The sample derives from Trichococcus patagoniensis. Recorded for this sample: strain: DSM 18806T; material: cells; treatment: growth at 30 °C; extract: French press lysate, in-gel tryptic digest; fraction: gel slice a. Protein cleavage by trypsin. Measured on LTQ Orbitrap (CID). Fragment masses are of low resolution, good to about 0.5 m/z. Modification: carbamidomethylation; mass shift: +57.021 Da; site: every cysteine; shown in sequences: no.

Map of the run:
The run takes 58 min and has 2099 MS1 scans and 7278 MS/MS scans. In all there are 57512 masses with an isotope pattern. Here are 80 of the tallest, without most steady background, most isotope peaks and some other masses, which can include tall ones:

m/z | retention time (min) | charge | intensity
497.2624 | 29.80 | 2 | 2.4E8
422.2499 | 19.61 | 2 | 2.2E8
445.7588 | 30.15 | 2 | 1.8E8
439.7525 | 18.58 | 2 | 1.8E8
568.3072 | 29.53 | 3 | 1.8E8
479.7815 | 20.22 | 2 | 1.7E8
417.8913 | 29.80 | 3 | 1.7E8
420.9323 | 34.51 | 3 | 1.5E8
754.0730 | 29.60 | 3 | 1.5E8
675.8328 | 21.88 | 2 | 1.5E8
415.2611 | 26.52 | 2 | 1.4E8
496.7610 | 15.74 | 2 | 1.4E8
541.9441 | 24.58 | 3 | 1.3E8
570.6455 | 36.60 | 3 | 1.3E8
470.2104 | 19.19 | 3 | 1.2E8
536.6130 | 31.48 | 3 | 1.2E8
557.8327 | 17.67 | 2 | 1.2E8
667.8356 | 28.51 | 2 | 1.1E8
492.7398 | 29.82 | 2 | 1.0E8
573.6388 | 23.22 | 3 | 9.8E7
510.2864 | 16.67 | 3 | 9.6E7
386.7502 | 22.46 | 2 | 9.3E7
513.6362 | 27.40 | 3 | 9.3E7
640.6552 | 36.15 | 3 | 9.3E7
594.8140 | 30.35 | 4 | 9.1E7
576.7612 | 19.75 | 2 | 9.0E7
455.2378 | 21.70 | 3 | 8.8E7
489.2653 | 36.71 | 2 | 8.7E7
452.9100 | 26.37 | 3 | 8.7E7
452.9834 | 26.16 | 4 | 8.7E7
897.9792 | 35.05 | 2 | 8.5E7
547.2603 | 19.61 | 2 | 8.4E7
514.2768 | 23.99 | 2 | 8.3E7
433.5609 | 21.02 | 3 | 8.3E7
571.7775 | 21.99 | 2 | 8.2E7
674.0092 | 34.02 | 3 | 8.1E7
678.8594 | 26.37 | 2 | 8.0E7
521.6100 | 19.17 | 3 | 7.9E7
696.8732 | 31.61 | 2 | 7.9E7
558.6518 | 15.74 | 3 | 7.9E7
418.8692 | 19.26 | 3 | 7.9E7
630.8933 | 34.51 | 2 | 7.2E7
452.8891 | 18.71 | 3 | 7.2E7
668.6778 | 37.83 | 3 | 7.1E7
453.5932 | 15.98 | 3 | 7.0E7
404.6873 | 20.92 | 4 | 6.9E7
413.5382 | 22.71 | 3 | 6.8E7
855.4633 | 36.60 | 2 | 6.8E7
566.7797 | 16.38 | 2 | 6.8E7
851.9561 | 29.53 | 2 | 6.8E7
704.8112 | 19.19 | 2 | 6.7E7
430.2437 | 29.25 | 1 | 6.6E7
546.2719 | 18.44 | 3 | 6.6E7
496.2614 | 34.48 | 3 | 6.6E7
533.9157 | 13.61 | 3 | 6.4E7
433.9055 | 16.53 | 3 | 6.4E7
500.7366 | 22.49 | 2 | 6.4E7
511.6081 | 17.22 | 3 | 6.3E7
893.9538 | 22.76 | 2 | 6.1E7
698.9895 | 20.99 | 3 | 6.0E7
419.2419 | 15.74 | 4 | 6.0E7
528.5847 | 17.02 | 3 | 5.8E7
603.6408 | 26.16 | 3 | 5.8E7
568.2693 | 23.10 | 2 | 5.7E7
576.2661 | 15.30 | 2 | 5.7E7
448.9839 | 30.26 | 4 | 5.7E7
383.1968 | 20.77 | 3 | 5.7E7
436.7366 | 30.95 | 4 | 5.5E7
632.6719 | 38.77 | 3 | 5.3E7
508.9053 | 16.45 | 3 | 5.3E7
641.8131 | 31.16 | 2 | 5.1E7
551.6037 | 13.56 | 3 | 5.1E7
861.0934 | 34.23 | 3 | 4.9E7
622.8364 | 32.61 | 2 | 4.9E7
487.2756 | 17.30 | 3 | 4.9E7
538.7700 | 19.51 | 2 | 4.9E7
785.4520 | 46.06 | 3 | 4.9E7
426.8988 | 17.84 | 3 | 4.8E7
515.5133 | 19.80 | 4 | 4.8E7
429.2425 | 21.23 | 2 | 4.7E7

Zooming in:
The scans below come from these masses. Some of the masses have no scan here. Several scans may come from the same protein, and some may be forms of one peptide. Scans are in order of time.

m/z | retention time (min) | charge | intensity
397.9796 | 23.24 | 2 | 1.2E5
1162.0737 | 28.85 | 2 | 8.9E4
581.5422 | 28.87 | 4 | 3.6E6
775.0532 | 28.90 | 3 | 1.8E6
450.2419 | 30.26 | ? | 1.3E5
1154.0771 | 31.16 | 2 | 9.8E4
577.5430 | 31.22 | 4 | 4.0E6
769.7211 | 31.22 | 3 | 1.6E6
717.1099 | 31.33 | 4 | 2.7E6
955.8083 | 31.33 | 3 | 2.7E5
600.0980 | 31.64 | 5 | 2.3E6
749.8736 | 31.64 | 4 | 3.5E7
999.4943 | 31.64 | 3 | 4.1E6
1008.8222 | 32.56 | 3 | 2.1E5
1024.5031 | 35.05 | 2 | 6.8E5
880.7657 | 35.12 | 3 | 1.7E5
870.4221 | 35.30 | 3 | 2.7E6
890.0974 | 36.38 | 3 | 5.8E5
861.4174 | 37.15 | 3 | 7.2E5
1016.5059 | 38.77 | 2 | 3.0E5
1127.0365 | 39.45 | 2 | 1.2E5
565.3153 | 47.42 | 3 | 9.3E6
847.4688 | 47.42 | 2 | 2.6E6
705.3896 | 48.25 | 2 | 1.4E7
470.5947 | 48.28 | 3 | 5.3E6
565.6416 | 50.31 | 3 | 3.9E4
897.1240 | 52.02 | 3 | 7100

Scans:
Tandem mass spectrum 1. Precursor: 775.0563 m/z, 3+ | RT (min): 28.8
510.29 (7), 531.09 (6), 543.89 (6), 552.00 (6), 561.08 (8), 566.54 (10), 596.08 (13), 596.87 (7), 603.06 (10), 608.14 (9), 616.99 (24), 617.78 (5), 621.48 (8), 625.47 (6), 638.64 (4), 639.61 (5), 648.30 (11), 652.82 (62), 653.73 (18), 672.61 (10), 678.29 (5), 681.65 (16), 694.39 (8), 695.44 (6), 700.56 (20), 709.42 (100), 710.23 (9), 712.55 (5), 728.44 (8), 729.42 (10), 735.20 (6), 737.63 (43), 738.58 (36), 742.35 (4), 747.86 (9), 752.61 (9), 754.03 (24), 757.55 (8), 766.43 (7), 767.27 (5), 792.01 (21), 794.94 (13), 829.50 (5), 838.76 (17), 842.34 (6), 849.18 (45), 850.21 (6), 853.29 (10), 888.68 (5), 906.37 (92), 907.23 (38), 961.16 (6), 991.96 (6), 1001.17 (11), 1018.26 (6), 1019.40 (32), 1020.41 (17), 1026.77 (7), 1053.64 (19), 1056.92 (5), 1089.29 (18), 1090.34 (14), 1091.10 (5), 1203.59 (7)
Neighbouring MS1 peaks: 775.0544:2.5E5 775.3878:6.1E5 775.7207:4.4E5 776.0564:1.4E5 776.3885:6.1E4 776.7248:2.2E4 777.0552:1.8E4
Candidate sequences:
1. M[Oxidation]RDFKPDTIIAIGGGSPM[Oxidation]DAAK (confidence 0.99)
Ions assigned:
mz,ion
709.42,y15++ or b12++
906.37,y10 or b7
652.82,b11++
849.18,y9
737.63,b13++
1019.40,y11
1053.64,b20++
1089.29,b21++
1020.41,y11 M+1
838.76,b16++
794.94,b15++
648.30,y6
694.39,b5
766.43,b14++
1203.59,y13
510.29,y11++
850.21,y9 M+1
735.20,y7

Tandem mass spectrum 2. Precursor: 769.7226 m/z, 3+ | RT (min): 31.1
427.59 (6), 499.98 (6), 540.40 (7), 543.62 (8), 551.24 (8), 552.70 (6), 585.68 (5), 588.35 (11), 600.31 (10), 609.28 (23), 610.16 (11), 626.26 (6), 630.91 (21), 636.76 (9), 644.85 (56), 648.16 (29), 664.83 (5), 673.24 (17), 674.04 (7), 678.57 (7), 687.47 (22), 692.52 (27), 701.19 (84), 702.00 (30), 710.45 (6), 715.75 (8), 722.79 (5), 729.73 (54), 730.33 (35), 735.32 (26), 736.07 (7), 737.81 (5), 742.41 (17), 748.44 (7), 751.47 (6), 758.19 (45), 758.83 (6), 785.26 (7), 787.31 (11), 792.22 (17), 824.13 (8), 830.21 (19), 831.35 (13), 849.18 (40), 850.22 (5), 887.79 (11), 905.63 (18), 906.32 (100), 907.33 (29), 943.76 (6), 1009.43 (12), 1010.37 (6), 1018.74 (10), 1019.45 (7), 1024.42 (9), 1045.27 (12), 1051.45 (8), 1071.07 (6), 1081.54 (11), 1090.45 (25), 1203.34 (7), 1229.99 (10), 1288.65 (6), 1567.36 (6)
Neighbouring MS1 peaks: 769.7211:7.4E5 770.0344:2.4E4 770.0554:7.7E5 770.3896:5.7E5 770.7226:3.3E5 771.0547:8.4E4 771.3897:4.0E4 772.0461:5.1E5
Against scan 1, the neutral mass is about 16.00 Da lighter. Recurring here: that scan's y6, y7, y9 and y11. Moved by the same mass, divided by the ion's charge: scan 1's b11++ to 644.85, b13++ to 729.73, b15++ to 787.31, b20++ to 1045.27.
Candidate sequences:
1. MRDFKPDTIIAIGGGSPM[Oxidation]DAAK (confidence 0.99)
Ions assigned:
mz,ion
906.32,y10
701.19,b12++
644.85,b11++
729.73,b13++
849.18,y9
907.33,y10 M+1
648.16,y6
692.52,b12-H2O++
735.32,y7
1090.45,y12
609.28,b10++
830.21,b16++
792.22,y8
1045.27,b20++
787.31,b15++
551.24,y5
1019.45,y11
552.70,b9++
1288.65,b11
850.22,y9 M+1

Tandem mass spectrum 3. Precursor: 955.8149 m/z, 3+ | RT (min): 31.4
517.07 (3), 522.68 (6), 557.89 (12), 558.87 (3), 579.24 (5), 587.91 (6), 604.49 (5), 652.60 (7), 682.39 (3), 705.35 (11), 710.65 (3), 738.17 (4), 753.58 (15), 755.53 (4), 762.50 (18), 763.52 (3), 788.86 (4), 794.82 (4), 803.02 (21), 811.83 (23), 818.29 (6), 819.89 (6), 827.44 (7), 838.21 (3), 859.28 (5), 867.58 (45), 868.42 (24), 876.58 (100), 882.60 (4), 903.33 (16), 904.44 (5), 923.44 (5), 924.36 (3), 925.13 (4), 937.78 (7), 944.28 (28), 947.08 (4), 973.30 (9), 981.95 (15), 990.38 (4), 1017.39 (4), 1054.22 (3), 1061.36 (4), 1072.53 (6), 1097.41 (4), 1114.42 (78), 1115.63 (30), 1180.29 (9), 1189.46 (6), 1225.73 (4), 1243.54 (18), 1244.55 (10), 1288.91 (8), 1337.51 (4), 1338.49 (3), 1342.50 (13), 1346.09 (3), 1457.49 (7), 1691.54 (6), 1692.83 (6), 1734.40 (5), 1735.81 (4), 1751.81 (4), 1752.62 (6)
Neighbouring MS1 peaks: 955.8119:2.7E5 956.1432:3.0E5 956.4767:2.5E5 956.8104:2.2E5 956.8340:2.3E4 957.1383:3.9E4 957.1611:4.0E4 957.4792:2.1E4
Candidate sequences:
1. QRNNKVSYAIFSDVEPNPTTDTVNR (confidence 0.99)
Ions assigned:
mz,ion
876.58,b15++
1114.42,y10
867.58,b15-H2O++
811.83,b14++
803.02,b14-H2O++
762.50,b13++
1243.54,y11
903.33,y8
981.95,b17++
1342.50,y12
557.89,y10++
705.35,y6
1244.55,y11 M+1
1457.49,y13
827.44,b7
587.91,b10++
1691.54,y15
904.44,y8 M+1
1017.39,y9
1097.41,y10-NH3
925.13,b16++
1751.81,b15
990.38,b8
1061.36,b9
1346.09,b24++

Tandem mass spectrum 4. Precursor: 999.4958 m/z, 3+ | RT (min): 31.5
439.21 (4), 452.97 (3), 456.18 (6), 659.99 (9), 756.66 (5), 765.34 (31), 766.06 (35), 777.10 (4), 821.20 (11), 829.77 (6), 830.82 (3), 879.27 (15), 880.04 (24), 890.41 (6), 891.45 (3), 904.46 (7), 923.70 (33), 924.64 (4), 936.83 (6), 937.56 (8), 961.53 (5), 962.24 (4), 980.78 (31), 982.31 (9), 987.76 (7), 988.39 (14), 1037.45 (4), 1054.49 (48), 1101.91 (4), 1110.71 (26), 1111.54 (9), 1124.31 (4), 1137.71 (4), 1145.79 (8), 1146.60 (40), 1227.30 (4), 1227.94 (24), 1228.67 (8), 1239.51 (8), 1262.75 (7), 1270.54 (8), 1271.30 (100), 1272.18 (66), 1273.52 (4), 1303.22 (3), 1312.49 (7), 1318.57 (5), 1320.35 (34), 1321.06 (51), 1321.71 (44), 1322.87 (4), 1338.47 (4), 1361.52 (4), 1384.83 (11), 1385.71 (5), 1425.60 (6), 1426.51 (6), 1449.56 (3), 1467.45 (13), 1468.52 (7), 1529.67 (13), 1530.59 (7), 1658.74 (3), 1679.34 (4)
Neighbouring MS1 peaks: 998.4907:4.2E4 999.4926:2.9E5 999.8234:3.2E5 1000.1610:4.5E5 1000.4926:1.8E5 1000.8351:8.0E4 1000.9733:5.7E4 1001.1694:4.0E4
Candidate sequences:
1. NNKVSYAIFSDVEPNPTTDTVNRGTEK (confidence 0.99)
Ions assigned:
mz,ion
1271.30,y23++
1321.06,y24++
1054.49,y19++
923.70,y25+++
765.34,y14++
980.78,y18++
1110.71,y20++
1227.94,y22++
879.27,y16++ or b16-H2O++
1467.45,b13
1529.67,y14
821.20,y15-H2O++ or y15-NH3++
1384.83,y25++
659.99,y12++
1239.51,b11
1468.52,b13 M+1
1530.59,y14 M+1
904.46,y8
456.18,b4
1425.60,b26++
890.41,b8
936.83,y17++
829.77,y15++
1318.57,y12
1338.47,b12
1037.45,b9
1124.31,b10
439.21,b4-NH3
1658.74,y15
1449.56,b13-H2O
891.45,b8 M+1

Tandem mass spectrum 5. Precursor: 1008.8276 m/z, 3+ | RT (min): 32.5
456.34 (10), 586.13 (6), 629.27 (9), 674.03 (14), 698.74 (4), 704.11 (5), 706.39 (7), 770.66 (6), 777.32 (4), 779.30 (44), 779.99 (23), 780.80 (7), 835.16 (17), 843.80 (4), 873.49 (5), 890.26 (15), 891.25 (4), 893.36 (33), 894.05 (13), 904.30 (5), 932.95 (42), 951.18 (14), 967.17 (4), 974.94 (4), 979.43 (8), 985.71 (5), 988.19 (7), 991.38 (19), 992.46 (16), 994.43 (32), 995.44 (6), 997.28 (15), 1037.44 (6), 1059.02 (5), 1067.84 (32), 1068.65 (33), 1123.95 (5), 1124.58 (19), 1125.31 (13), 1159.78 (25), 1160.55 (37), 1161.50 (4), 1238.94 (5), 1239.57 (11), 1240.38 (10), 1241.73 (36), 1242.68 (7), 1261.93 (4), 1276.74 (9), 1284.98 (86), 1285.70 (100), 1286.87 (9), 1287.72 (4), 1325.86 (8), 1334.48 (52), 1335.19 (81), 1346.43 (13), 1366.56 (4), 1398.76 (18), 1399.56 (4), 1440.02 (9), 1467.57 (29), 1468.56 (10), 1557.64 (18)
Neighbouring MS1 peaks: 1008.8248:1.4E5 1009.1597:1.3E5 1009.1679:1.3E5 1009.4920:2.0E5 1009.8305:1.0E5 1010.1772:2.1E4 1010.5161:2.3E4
Candidate sequences:
1. NNKVSYAIFSDVEPNPT[Formyl]TDTVNRGTEK (confidence 0.35)
2. NNKVSYAIFSDVEPNPTT[Formyl]DTVNRGTEK (confidence 0.35)
3. NNKVSYAIFSDVEPNPTTDT[Formyl]VNRGTEK (confidence 0.15)
4. NNKVSYAIFSDVEPNPTTDTVNRGT[Formyl]EK (confidence 0.05)
Ions assigned, assuming the first:
mz,ion
1284.98,y23++
1334.48,y24++
779.30,y14++
932.95,y25+++
1160.55,y21++
1241.73,y22++
893.36,y16++
1067.84,y19++
994.43,y18++
1467.57,b13
1124.58,y20++ or b10
1557.64,y14
1398.76,y25++
890.26,b8 or y24+++
951.18,y17++
674.03,y12++
1346.43,y12
1239.57,b11
1468.56,b13 M+1
456.34,b4
1240.38,b11 M+1
1440.02,b26++
706.39,b6
1037.44,b9
904.30,y8
704.11,y6
873.49,b8-NH3
1059.02,y19-H2O++
777.32,b7
843.80,y15++

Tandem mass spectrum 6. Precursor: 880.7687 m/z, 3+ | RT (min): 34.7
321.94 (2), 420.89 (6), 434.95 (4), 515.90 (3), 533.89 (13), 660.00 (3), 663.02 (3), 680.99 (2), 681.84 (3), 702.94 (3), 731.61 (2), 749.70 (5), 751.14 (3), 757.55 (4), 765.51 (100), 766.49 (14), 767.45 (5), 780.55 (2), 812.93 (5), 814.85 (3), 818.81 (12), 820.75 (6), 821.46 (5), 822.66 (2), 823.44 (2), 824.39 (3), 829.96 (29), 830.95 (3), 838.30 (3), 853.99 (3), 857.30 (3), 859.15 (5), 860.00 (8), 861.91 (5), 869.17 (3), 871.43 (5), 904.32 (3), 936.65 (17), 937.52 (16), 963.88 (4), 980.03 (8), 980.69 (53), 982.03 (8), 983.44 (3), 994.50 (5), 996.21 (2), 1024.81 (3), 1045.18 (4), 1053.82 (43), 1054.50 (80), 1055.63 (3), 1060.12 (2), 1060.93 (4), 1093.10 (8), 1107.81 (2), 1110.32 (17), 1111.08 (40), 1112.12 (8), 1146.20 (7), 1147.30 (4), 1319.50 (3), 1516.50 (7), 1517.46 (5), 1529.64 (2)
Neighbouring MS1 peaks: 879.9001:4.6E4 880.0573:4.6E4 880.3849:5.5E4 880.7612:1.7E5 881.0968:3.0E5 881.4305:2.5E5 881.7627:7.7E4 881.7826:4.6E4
Against scan 4, the neutral mass is about 356.18 Da lighter. Shared peaks include scan 4's y8, y14++, y15++, y17++, y18++ and y20++. Moved by the same mass: scan 4's b8 to 533.89 (b5 here), b9 to 680.99 (b6 here), b12 to 982.03 (b9 here), b13 to 1111.08 (b10 here).
Candidate sequences:
1. VSYAIFSDVEPNPTTDTVNRGTEK (confidence 0.90)
Ions assigned:
mz,ion
765.51,y14++
980.69,y18++
1053.82,y19++
1111.08,b10
829.96,y15++
936.65,y17++
1110.32,y20++
533.89,b5
818.81,y22+++
982.03,b9
1093.10,b10-H2O
1112.12,b10 M+1
420.89,b4
515.90,b5-H2O
904.32,y8
663.02,b6-H2O
321.94,a3
680.99,b6

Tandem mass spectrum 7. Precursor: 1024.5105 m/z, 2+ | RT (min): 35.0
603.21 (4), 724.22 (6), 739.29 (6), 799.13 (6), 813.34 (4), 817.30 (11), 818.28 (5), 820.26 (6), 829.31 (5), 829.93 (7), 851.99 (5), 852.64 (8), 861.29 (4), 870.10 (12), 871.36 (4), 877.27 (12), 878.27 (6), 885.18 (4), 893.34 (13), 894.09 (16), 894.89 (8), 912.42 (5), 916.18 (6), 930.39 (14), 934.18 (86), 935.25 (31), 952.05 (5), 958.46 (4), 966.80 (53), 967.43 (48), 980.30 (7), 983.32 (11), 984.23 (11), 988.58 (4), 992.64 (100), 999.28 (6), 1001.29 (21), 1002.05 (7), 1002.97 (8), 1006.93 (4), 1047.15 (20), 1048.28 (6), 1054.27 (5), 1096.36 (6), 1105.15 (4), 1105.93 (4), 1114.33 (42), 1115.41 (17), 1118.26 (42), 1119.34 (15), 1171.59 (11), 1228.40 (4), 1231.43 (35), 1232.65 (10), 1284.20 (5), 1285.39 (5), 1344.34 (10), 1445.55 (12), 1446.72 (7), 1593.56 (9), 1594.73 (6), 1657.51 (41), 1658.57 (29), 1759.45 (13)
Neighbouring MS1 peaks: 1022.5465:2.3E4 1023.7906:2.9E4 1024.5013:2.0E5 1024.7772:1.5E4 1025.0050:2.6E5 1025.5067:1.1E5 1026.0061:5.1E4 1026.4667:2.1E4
Candidate sequences:
1. DFKPDTIIAIGGGS[Formyl]PM[Oxidation]DAAK (confidence 0.80)
Ions assigned:
mz,ion
934.18,y10
966.80,y19++
1114.33,b10
1118.26,y12
1657.51,y17
1231.43,y13
935.25,y10 M+1
1658.57,y17 M+1
1001.29,b9
1047.15,y11
1115.41,b10 M+1
1119.34,y12 M+1
930.39,b8
1759.45,b17
893.34,y18++
877.27,y9
1445.55,y15
984.23,b9-NH3
817.30,b7
983.32,b9-H2O
1171.59,b11
1344.34,y14
1446.72,y15 M+1
878.27,y9 M+1
916.18,y10-H2O
1096.36,b10-H2O
1048.28,y11 M+1
799.13,b7-H2O
820.26,y8
912.42,b8-H2O
829.31,y17++
818.28,b7 M+1
1228.40,b12
603.21,b5

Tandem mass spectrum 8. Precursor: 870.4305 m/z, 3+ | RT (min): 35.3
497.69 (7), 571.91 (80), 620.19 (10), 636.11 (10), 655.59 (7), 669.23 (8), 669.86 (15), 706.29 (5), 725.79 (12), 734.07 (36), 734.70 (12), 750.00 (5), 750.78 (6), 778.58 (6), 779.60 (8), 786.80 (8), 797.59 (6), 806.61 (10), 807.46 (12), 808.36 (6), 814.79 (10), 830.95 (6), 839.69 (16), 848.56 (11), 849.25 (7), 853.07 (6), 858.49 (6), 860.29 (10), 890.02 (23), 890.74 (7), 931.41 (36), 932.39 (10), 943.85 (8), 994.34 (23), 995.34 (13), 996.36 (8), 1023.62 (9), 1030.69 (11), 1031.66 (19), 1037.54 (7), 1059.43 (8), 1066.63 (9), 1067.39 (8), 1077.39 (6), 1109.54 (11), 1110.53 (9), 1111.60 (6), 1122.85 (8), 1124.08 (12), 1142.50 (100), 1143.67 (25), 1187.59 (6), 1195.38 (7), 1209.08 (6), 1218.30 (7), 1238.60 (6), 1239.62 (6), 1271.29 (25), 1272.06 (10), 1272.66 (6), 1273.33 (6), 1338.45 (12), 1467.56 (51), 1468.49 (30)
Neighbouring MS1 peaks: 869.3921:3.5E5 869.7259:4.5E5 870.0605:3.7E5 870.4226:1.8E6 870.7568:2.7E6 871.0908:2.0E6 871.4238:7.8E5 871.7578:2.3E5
Candidate sequences:
1. NNKVSYAIFSDVEPNPT[Formyl]TDTVNR (confidence 0.30)
2. NNKVSYAIFSDVEPNPTT[Formyl]DTVNR (confidence 0.30)
3. NNKVSYAIFSDVEPNPTTDT[Formyl]VNR (confidence 0.25)
Ions assigned, assuming the first:
mz,ion
1142.50,y10
571.91,y10++
1467.56,b13
931.41,y8
734.07,b13++
1468.49,b13 M+1
1143.67,y10 M+1
1271.29,y11
994.34,b18-H2O++
839.69,b15++
669.86,b12++
1338.45,b12
620.19,b11++
636.11,y11++
932.39,y8 M+1
860.29,y15++
786.80,y14++
1037.54,b9
1077.39,y19++
706.29,b6

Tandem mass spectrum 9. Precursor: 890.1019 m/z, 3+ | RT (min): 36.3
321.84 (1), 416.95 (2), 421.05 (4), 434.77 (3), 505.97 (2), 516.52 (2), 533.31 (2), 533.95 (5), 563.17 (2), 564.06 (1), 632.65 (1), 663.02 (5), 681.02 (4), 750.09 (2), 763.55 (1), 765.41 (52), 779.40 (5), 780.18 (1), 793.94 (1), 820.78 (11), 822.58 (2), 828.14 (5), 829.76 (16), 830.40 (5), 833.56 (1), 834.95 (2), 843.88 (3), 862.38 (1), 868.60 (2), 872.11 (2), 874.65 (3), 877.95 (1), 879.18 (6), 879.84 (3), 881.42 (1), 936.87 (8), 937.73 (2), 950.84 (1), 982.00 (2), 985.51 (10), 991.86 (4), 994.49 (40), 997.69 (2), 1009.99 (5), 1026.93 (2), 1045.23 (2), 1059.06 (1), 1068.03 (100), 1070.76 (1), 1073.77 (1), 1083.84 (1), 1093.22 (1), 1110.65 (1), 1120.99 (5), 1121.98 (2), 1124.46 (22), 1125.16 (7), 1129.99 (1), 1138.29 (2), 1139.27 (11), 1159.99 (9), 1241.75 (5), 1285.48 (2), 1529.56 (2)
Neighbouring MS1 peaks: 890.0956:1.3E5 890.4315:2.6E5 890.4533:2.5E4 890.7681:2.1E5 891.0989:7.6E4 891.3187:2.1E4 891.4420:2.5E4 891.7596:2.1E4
Candidate sequences:
1. VSYAIFS[Formyl]DVEPNPTTDTVNRGTEK (confidence 0.40)
Ions assigned:
mz,ion
1068.03,y19++
765.41,y14++
994.49,y18++
1124.46,y20++
829.76,y15++
820.78,y15-H2O++
1139.27,b10
985.51,y18-H2O++ or y18-NH3++
1159.99,y21++
936.87,y17++
879.18,y16++
1009.99,b9
828.14,y22+++
533.95,b5
1241.75,y22++
421.05,b4
681.02,b6
1285.48,y23++

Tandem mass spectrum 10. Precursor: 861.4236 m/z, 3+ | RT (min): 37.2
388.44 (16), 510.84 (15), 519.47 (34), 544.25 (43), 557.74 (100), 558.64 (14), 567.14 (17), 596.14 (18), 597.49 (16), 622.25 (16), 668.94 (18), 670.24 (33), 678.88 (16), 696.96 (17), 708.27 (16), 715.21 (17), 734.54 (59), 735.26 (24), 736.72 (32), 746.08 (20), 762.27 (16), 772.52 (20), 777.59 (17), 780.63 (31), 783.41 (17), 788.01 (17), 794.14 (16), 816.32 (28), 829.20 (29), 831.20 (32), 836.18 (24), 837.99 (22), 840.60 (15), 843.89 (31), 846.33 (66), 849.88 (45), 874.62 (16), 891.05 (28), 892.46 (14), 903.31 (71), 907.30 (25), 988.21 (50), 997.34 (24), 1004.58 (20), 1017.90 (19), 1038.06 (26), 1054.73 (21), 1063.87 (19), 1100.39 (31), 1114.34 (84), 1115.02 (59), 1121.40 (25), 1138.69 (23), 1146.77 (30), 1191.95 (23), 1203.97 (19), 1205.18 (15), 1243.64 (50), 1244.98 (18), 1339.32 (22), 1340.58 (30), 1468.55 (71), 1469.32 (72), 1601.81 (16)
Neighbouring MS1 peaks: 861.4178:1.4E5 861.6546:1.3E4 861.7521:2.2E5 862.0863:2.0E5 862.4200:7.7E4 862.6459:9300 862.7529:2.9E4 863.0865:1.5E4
Relative to scan 3, this peptide measures about 283.17 Da lighter. Shared peaks include that scan's y8, y10, y10++ and y11. Moved by the same mass, divided by the ion's charge: that scan's b7 to 544.25 (b5 here), b14++ to 670.24 (b12++ here), b15 to 1468.55 (b13 here), b15++ to 734.54 (b13++ here), b16++ to 783.41 (b14++ here).
Candidate sequences:
1. NN[Deamidated]KVSYAIFSDVEPNPTTDTVNR (confidence 0.50)
2. N[Deamidated]NKVSYAIFSDVEPNPTTDTVNR (confidence 0.30)
Ions assigned, assuming the first:
mz,ion
557.74,y10++
1114.34,y10
903.31,y8
1468.55,b13
846.33,y15++
734.54,b13++
1243.64,y11
544.25,b5
670.24,b12++
1138.69,b21-H2O++
1339.32,b12
1063.87,y19++
783.41,b14++
622.25,y11++
840.60,b15++

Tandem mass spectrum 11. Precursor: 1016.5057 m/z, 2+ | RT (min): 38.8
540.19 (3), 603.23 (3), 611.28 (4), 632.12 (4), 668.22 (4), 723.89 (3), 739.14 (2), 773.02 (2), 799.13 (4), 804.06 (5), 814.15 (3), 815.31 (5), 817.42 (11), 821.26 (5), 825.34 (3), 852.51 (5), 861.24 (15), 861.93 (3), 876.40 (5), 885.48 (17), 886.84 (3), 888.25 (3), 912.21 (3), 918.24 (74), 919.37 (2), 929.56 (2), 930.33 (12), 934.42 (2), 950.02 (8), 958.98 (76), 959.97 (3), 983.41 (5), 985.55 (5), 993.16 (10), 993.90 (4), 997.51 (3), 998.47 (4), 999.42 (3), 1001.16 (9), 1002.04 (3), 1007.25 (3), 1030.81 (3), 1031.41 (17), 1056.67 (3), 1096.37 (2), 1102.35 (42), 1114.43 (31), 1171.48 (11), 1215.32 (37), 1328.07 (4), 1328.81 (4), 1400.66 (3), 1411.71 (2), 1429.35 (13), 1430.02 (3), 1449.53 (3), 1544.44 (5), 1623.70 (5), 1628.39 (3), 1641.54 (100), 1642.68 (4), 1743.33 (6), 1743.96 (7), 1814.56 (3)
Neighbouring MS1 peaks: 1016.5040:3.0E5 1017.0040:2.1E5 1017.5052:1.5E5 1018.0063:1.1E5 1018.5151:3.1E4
Candidate sequences:
1. DFKPDTIIAIGGGS[Formyl]PMDAAK (confidence 0.85)
Ions assigned:
mz,ion
1641.54,y17
958.98,y19++
918.24,y10
1102.35,y12
1215.32,y13
1114.43,b10
1031.41,y11
885.48,y18++
861.24,y9
1429.35,y15
930.33,b8
817.42,b7
1171.48,b11
1001.16,b9
821.26,y17++
1623.70,y17-H2O
983.41,b9-H2O
804.06,y8
1642.68,y17 M+1
799.13,b7-H2O
632.12,y6
1002.04,b9 M+1
603.23,b5
1814.56,b18
912.21,b8-H2O
1400.66,b14
919.37,y10 M+1
1411.71,y15-H2O
1096.37,b10-H2O

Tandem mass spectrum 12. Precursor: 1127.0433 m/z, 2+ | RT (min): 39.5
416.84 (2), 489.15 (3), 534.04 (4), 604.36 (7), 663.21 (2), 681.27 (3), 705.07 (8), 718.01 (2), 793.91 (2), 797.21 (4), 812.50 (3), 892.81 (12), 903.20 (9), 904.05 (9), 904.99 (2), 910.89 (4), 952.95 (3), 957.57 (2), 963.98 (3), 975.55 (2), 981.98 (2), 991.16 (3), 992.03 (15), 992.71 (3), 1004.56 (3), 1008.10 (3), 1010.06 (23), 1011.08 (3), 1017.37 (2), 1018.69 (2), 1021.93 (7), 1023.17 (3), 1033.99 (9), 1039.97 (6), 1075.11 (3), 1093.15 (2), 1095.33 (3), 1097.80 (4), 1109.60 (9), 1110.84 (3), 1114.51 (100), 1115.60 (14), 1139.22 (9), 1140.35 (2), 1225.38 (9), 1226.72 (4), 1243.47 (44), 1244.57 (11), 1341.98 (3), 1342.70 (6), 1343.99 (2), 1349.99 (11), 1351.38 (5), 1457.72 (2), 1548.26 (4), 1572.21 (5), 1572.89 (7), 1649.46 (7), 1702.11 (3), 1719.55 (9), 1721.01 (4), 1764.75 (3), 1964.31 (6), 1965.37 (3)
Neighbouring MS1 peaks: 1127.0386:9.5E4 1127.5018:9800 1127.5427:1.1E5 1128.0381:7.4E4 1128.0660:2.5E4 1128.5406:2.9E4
Compared with scan 3, this peptide measures about 612.35 Da lighter. Shared peaks include that scan's y6, y8, y9, y10 and y11. Shifted by that mass: scan 3's b15 to 1139.22 (b10 here).
Candidate sequences:
1. VSYAIFS[Formyl]DVEPNPTTDTVNR (confidence 0.90)
Ions assigned:
mz,ion
1114.51,y10
1243.47,y11
1010.06,b9
992.03,b9-H2O
1115.60,y10 M+1
1244.57,y11 M+1
1225.38,y11-H2O
1139.22,b10
903.20,y8
1033.99,y18++
1719.55,y15
705.07,y6
1649.46,b15
534.04,b5
681.27,b6
1764.75,b16
1011.08,b9 M+1
489.15,y4
663.21,b6-H2O
1140.35,b10 M+1
1017.37,y9

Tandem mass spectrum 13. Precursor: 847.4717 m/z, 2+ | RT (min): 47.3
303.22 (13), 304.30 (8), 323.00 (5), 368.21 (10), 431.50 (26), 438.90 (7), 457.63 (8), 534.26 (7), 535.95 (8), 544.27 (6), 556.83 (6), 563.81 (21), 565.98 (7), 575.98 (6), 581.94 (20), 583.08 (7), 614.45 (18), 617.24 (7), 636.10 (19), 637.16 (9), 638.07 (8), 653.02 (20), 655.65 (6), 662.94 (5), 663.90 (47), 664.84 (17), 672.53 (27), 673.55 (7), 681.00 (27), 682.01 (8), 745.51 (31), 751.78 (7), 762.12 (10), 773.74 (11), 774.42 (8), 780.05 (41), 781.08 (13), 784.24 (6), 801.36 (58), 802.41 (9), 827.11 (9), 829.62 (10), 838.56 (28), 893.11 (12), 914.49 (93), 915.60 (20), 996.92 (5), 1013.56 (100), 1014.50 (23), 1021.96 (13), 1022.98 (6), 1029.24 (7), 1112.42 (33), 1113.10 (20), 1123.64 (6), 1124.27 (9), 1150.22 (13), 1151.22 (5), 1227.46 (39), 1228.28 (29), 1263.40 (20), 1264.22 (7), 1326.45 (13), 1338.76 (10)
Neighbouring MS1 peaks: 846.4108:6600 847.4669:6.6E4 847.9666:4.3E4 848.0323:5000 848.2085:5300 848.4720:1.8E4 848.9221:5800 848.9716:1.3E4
Candidate sequences:
1. FGYVDVVIEQLKQR (confidence 0.99)
Ions assigned:
mz,ion
1013.56,y8
914.49,y7
801.36,y6
663.90,y11++
780.05,b7
1227.46,y10
1112.42,y9
745.51,y12++
1228.28,y10 M+1
838.56,precursor-H2O++
681.00,b6
1014.50,y8 M+1
653.02,a6
1263.40,b11
915.60,y7 M+1
581.94,b5
614.45,y10++
1326.45,y11
1150.22,b10
781.08,b7 M+1
893.11,b8
773.74,y13++
762.12,b7-H2O
802.41,y6 M+1
457.63,y7++
682.01,b6 M+1
438.90,a4
583.08,b5 M+1
1264.22,b11 M+1
544.27,y4
556.83,y9++
784.24,y6-NH3
662.94,b6-H2O
1151.22,b10 M+1

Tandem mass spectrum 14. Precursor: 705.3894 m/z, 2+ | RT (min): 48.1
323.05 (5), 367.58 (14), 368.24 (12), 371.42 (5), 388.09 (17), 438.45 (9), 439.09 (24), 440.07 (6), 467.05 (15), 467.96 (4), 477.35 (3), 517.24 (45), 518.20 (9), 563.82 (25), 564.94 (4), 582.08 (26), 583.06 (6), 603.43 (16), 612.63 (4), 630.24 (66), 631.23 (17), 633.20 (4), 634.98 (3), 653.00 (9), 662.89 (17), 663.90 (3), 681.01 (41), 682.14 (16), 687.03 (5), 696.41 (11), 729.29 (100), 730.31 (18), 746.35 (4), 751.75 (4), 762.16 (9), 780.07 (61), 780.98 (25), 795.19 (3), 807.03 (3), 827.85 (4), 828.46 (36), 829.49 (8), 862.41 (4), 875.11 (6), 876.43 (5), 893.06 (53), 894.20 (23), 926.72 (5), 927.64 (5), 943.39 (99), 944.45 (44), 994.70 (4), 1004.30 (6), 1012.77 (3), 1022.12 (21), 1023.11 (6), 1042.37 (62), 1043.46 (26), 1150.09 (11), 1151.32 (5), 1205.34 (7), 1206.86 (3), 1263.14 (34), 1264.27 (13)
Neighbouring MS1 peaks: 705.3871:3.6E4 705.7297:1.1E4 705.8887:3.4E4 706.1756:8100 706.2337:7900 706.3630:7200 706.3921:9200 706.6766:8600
Against scan 13, this peptide measures about 284.16 Da lighter. The peaks in common include that scan's b5, b6 and b7. Shifted by that mass: scan 13's y6 to 517.24 (y4 here), y7 to 630.24 (y5 here), y8 to 729.29 (y6 here), y9 to 828.46 (y7 here), y10 to 943.39 (y8 here).
Candidate sequences:
1. FGYVDVVIEQLK (confidence 0.99)
Ions assigned:
mz,ion
729.29,y6
943.39,y8
630.24,y5
1042.37,y9
780.07,b7
517.24,y4
944.45,y8 M+1
681.01,b6
828.46,y7
1043.46,y9 M+1
582.08,b5
780.98,b7 M+1
439.09,a4
1022.12,b9
730.31,y6 M+1
631.23,y5 M+1
388.09,y3
603.43,y10++
682.14,b6 M+1
467.05,b4
368.24,b3
696.41,precursor-H2O++
518.20,y4 M+1
762.16,b7-H2O
829.49,y7 M+1
583.06,b5 M+1
1004.30,b9-H2O
1023.11,b9 M+1
467.96,b4 M+1

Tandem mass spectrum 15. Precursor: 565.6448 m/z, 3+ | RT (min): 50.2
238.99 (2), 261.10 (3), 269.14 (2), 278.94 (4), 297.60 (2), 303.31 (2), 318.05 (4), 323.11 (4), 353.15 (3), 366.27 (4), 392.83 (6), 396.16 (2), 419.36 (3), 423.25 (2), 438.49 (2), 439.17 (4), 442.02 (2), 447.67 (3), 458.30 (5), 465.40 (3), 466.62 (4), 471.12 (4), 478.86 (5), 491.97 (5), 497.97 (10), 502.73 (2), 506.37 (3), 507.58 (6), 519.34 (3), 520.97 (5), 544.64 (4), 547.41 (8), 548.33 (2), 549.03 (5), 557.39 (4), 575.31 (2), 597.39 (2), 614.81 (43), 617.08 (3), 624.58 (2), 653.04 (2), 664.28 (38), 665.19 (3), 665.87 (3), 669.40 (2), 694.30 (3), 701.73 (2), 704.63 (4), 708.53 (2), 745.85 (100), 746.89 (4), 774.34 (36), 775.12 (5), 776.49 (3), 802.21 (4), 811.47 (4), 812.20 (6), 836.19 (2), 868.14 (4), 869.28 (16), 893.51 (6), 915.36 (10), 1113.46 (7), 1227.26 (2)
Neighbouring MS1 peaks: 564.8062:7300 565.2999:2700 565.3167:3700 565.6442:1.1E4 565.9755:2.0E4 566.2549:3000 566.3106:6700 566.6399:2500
Against scan 13, the neutral mass is about 0.98 Da heavier. The peaks in common include scan 13's b8, y10++, y11++ and y12++.
Candidate sequences:
1. FGYVDVVIEQ[Deamidated]LKQR (confidence 0.90)
2. FGYVDVVIEQLKQ[Deamidated]R (confidence 0.05)
Ions assigned, assuming the first:
mz,ion
745.85,y12++
614.81,y10++
664.28,y11++
774.34,y13++
915.36,y7
497.97,y12+++
893.51,b8
458.30,y7++
557.39,y9++

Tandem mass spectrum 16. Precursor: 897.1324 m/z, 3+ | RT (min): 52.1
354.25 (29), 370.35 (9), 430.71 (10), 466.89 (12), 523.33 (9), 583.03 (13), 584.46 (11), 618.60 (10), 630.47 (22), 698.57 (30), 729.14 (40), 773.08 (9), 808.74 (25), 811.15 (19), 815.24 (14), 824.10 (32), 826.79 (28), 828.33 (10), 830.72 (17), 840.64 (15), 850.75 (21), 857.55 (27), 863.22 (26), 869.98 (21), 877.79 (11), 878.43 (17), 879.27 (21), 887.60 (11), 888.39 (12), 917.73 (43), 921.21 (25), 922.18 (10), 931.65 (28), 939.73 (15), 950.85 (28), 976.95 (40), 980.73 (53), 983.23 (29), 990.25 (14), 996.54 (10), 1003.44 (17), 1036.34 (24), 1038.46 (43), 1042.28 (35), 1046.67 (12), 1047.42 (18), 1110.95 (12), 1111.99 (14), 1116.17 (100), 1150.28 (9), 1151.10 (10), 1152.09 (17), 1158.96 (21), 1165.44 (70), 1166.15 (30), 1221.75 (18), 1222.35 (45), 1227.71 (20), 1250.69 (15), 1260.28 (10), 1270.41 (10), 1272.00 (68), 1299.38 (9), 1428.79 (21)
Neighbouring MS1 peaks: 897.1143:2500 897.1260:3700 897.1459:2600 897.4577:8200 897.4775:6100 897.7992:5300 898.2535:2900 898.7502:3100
Compared with scan 14, this peptide measures about 1279.61 Da heavier. The peaks in common include scan 14's y6, y7 and y9.
Candidate sequences:
1. VFIVCDDGM[Oxidation]VKFGYVDVVIEQLK (confidence 0.99)
Ions assigned:
mz,ion
1116.17,y19++
1165.44,y20++
1272.00,b22++
980.73,b17++
1222.35,y21++
729.14,y6
1042.28,y9
824.10,b14++
931.65,b16++
921.21,y16++
815.24,b14-H2O++ or y21+++
828.33,y7

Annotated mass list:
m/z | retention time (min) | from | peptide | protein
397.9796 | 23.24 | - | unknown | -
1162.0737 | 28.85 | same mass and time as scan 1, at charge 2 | M[Oxidation]RDFKPDTIIAIGGGSPM[Oxidation]DAAK | Aldehyde-alcohol dehydrogenase (A0A2T5I843)
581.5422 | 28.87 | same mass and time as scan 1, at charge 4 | M[Oxidation]RDFKPDTIIAIGGGSPM[Oxidation]DAAK | Aldehyde-alcohol dehydrogenase (A0A2T5I843)
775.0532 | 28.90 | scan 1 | M[Oxidation]RDFKPDTIIAIGGGSPM[Oxidation]DAAK | Aldehyde-alcohol dehydrogenase (A0A2T5I843)
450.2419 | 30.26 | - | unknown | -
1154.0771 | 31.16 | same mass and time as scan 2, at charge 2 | MRDFKPDTIIAIGGGSPM[Oxidation]DAAK | Aldehyde-alcohol dehydrogenase (A0A2T5I843)
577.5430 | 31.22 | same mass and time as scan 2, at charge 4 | MRDFKPDTIIAIGGGSPM[Oxidation]DAAK | Aldehyde-alcohol dehydrogenase (A0A2T5I843)
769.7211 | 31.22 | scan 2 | MRDFKPDTIIAIGGGSPM[Oxidation]DAAK | Aldehyde-alcohol dehydrogenase (A0A2T5I843)
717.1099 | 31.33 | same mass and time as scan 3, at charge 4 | QRNNKVSYAIFSDVEPNPTTDTVNR | Aldehyde-alcohol dehydrogenase (A0A2T5I843)
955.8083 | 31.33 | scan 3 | QRNNKVSYAIFSDVEPNPTTDTVNR | Aldehyde-alcohol dehydrogenase (A0A2T5I843)
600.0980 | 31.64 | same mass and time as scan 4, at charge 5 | NNKVSYAIFSDVEPNPTTDTVNRGTEK | Aldehyde-alcohol dehydrogenase (A0A2T5I843)
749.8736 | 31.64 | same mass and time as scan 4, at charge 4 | NNKVSYAIFSDVEPNPTTDTVNRGTEK | Aldehyde-alcohol dehydrogenase (A0A2T5I843)
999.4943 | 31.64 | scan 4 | NNKVSYAIFSDVEPNPTTDTVNRGTEK | Aldehyde-alcohol dehydrogenase (A0A2T5I843)
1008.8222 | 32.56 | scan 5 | NNKVSYAIFSDVEPNPT[Formyl]TDTVNRGTEK (site uncertain) | Aldehyde-alcohol dehydrogenase (A0A2T5I843)
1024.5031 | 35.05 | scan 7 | DFKPDTIIAIGGGS[Formyl]PM[Oxidation]DAAK (uncertain) | Aldehyde-alcohol dehydrogenase (A0A2T5I843), if the peptide is right
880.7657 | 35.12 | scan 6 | VSYAIFSDVEPNPTTDTVNRGTEK | Aldehyde-alcohol dehydrogenase (A0A2T5I843)
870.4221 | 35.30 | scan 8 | NNKVSYAIFSDVEPNPT[Formyl]TDTVNR (site uncertain) | Aldehyde-alcohol dehydrogenase (A0A2T5I843)
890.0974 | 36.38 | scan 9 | VSYAIFS[Formyl]DVEPNPTTDTVNRGTEK (only a guess) | Aldehyde-alcohol dehydrogenase (A0A2T5I843), if the peptide is right
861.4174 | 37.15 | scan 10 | NN[Deamidated]KVSYAIFSDVEPNPTTDTVNR (uncertain) | Aldehyde-alcohol dehydrogenase (A0A2T5I843), if the peptide is right
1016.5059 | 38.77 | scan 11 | DFKPDTIIAIGGGS[Formyl]PMDAAK | Aldehyde-alcohol dehydrogenase (A0A2T5I843)
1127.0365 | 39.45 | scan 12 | VSYAIFS[Formyl]DVEPNPTTDTVNR | Aldehyde-alcohol dehydrogenase (A0A2T5I843)
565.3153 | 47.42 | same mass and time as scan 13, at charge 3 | FGYVDVVIEQLKQR | Aldehyde-alcohol dehydrogenase (A0A2T5I843)
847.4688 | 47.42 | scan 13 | FGYVDVVIEQLKQR | Aldehyde-alcohol dehydrogenase (A0A2T5I843)
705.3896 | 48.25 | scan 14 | FGYVDVVIEQLK | Aldehyde-alcohol dehydrogenase (A0A2T5I843)
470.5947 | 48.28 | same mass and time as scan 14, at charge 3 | FGYVDVVIEQLK | Aldehyde-alcohol dehydrogenase (A0A2T5I843)
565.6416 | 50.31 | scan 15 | FGYVDVVIEQ[Deamidated]LKQR (site uncertain) | Aldehyde-alcohol dehydrogenase (A0A2T5I843)
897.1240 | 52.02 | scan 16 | VFIVCDDGM[Oxidation]VKFGYVDVVIEQLK | Aldehyde-alcohol dehydrogenase (A0A2T5I843)

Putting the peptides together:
- Scans 1, 2, 3, 4, 5, 6, 8, 11, 12, 13, 14, 15 and 16: 10 peptides of Aldehyde-alcohol dehydrogenase (C8U37_1337, A0A2T5I843). These scans cover residues 489-562 of its 867 residues. Scans 7, 9 and 10 may belong here too.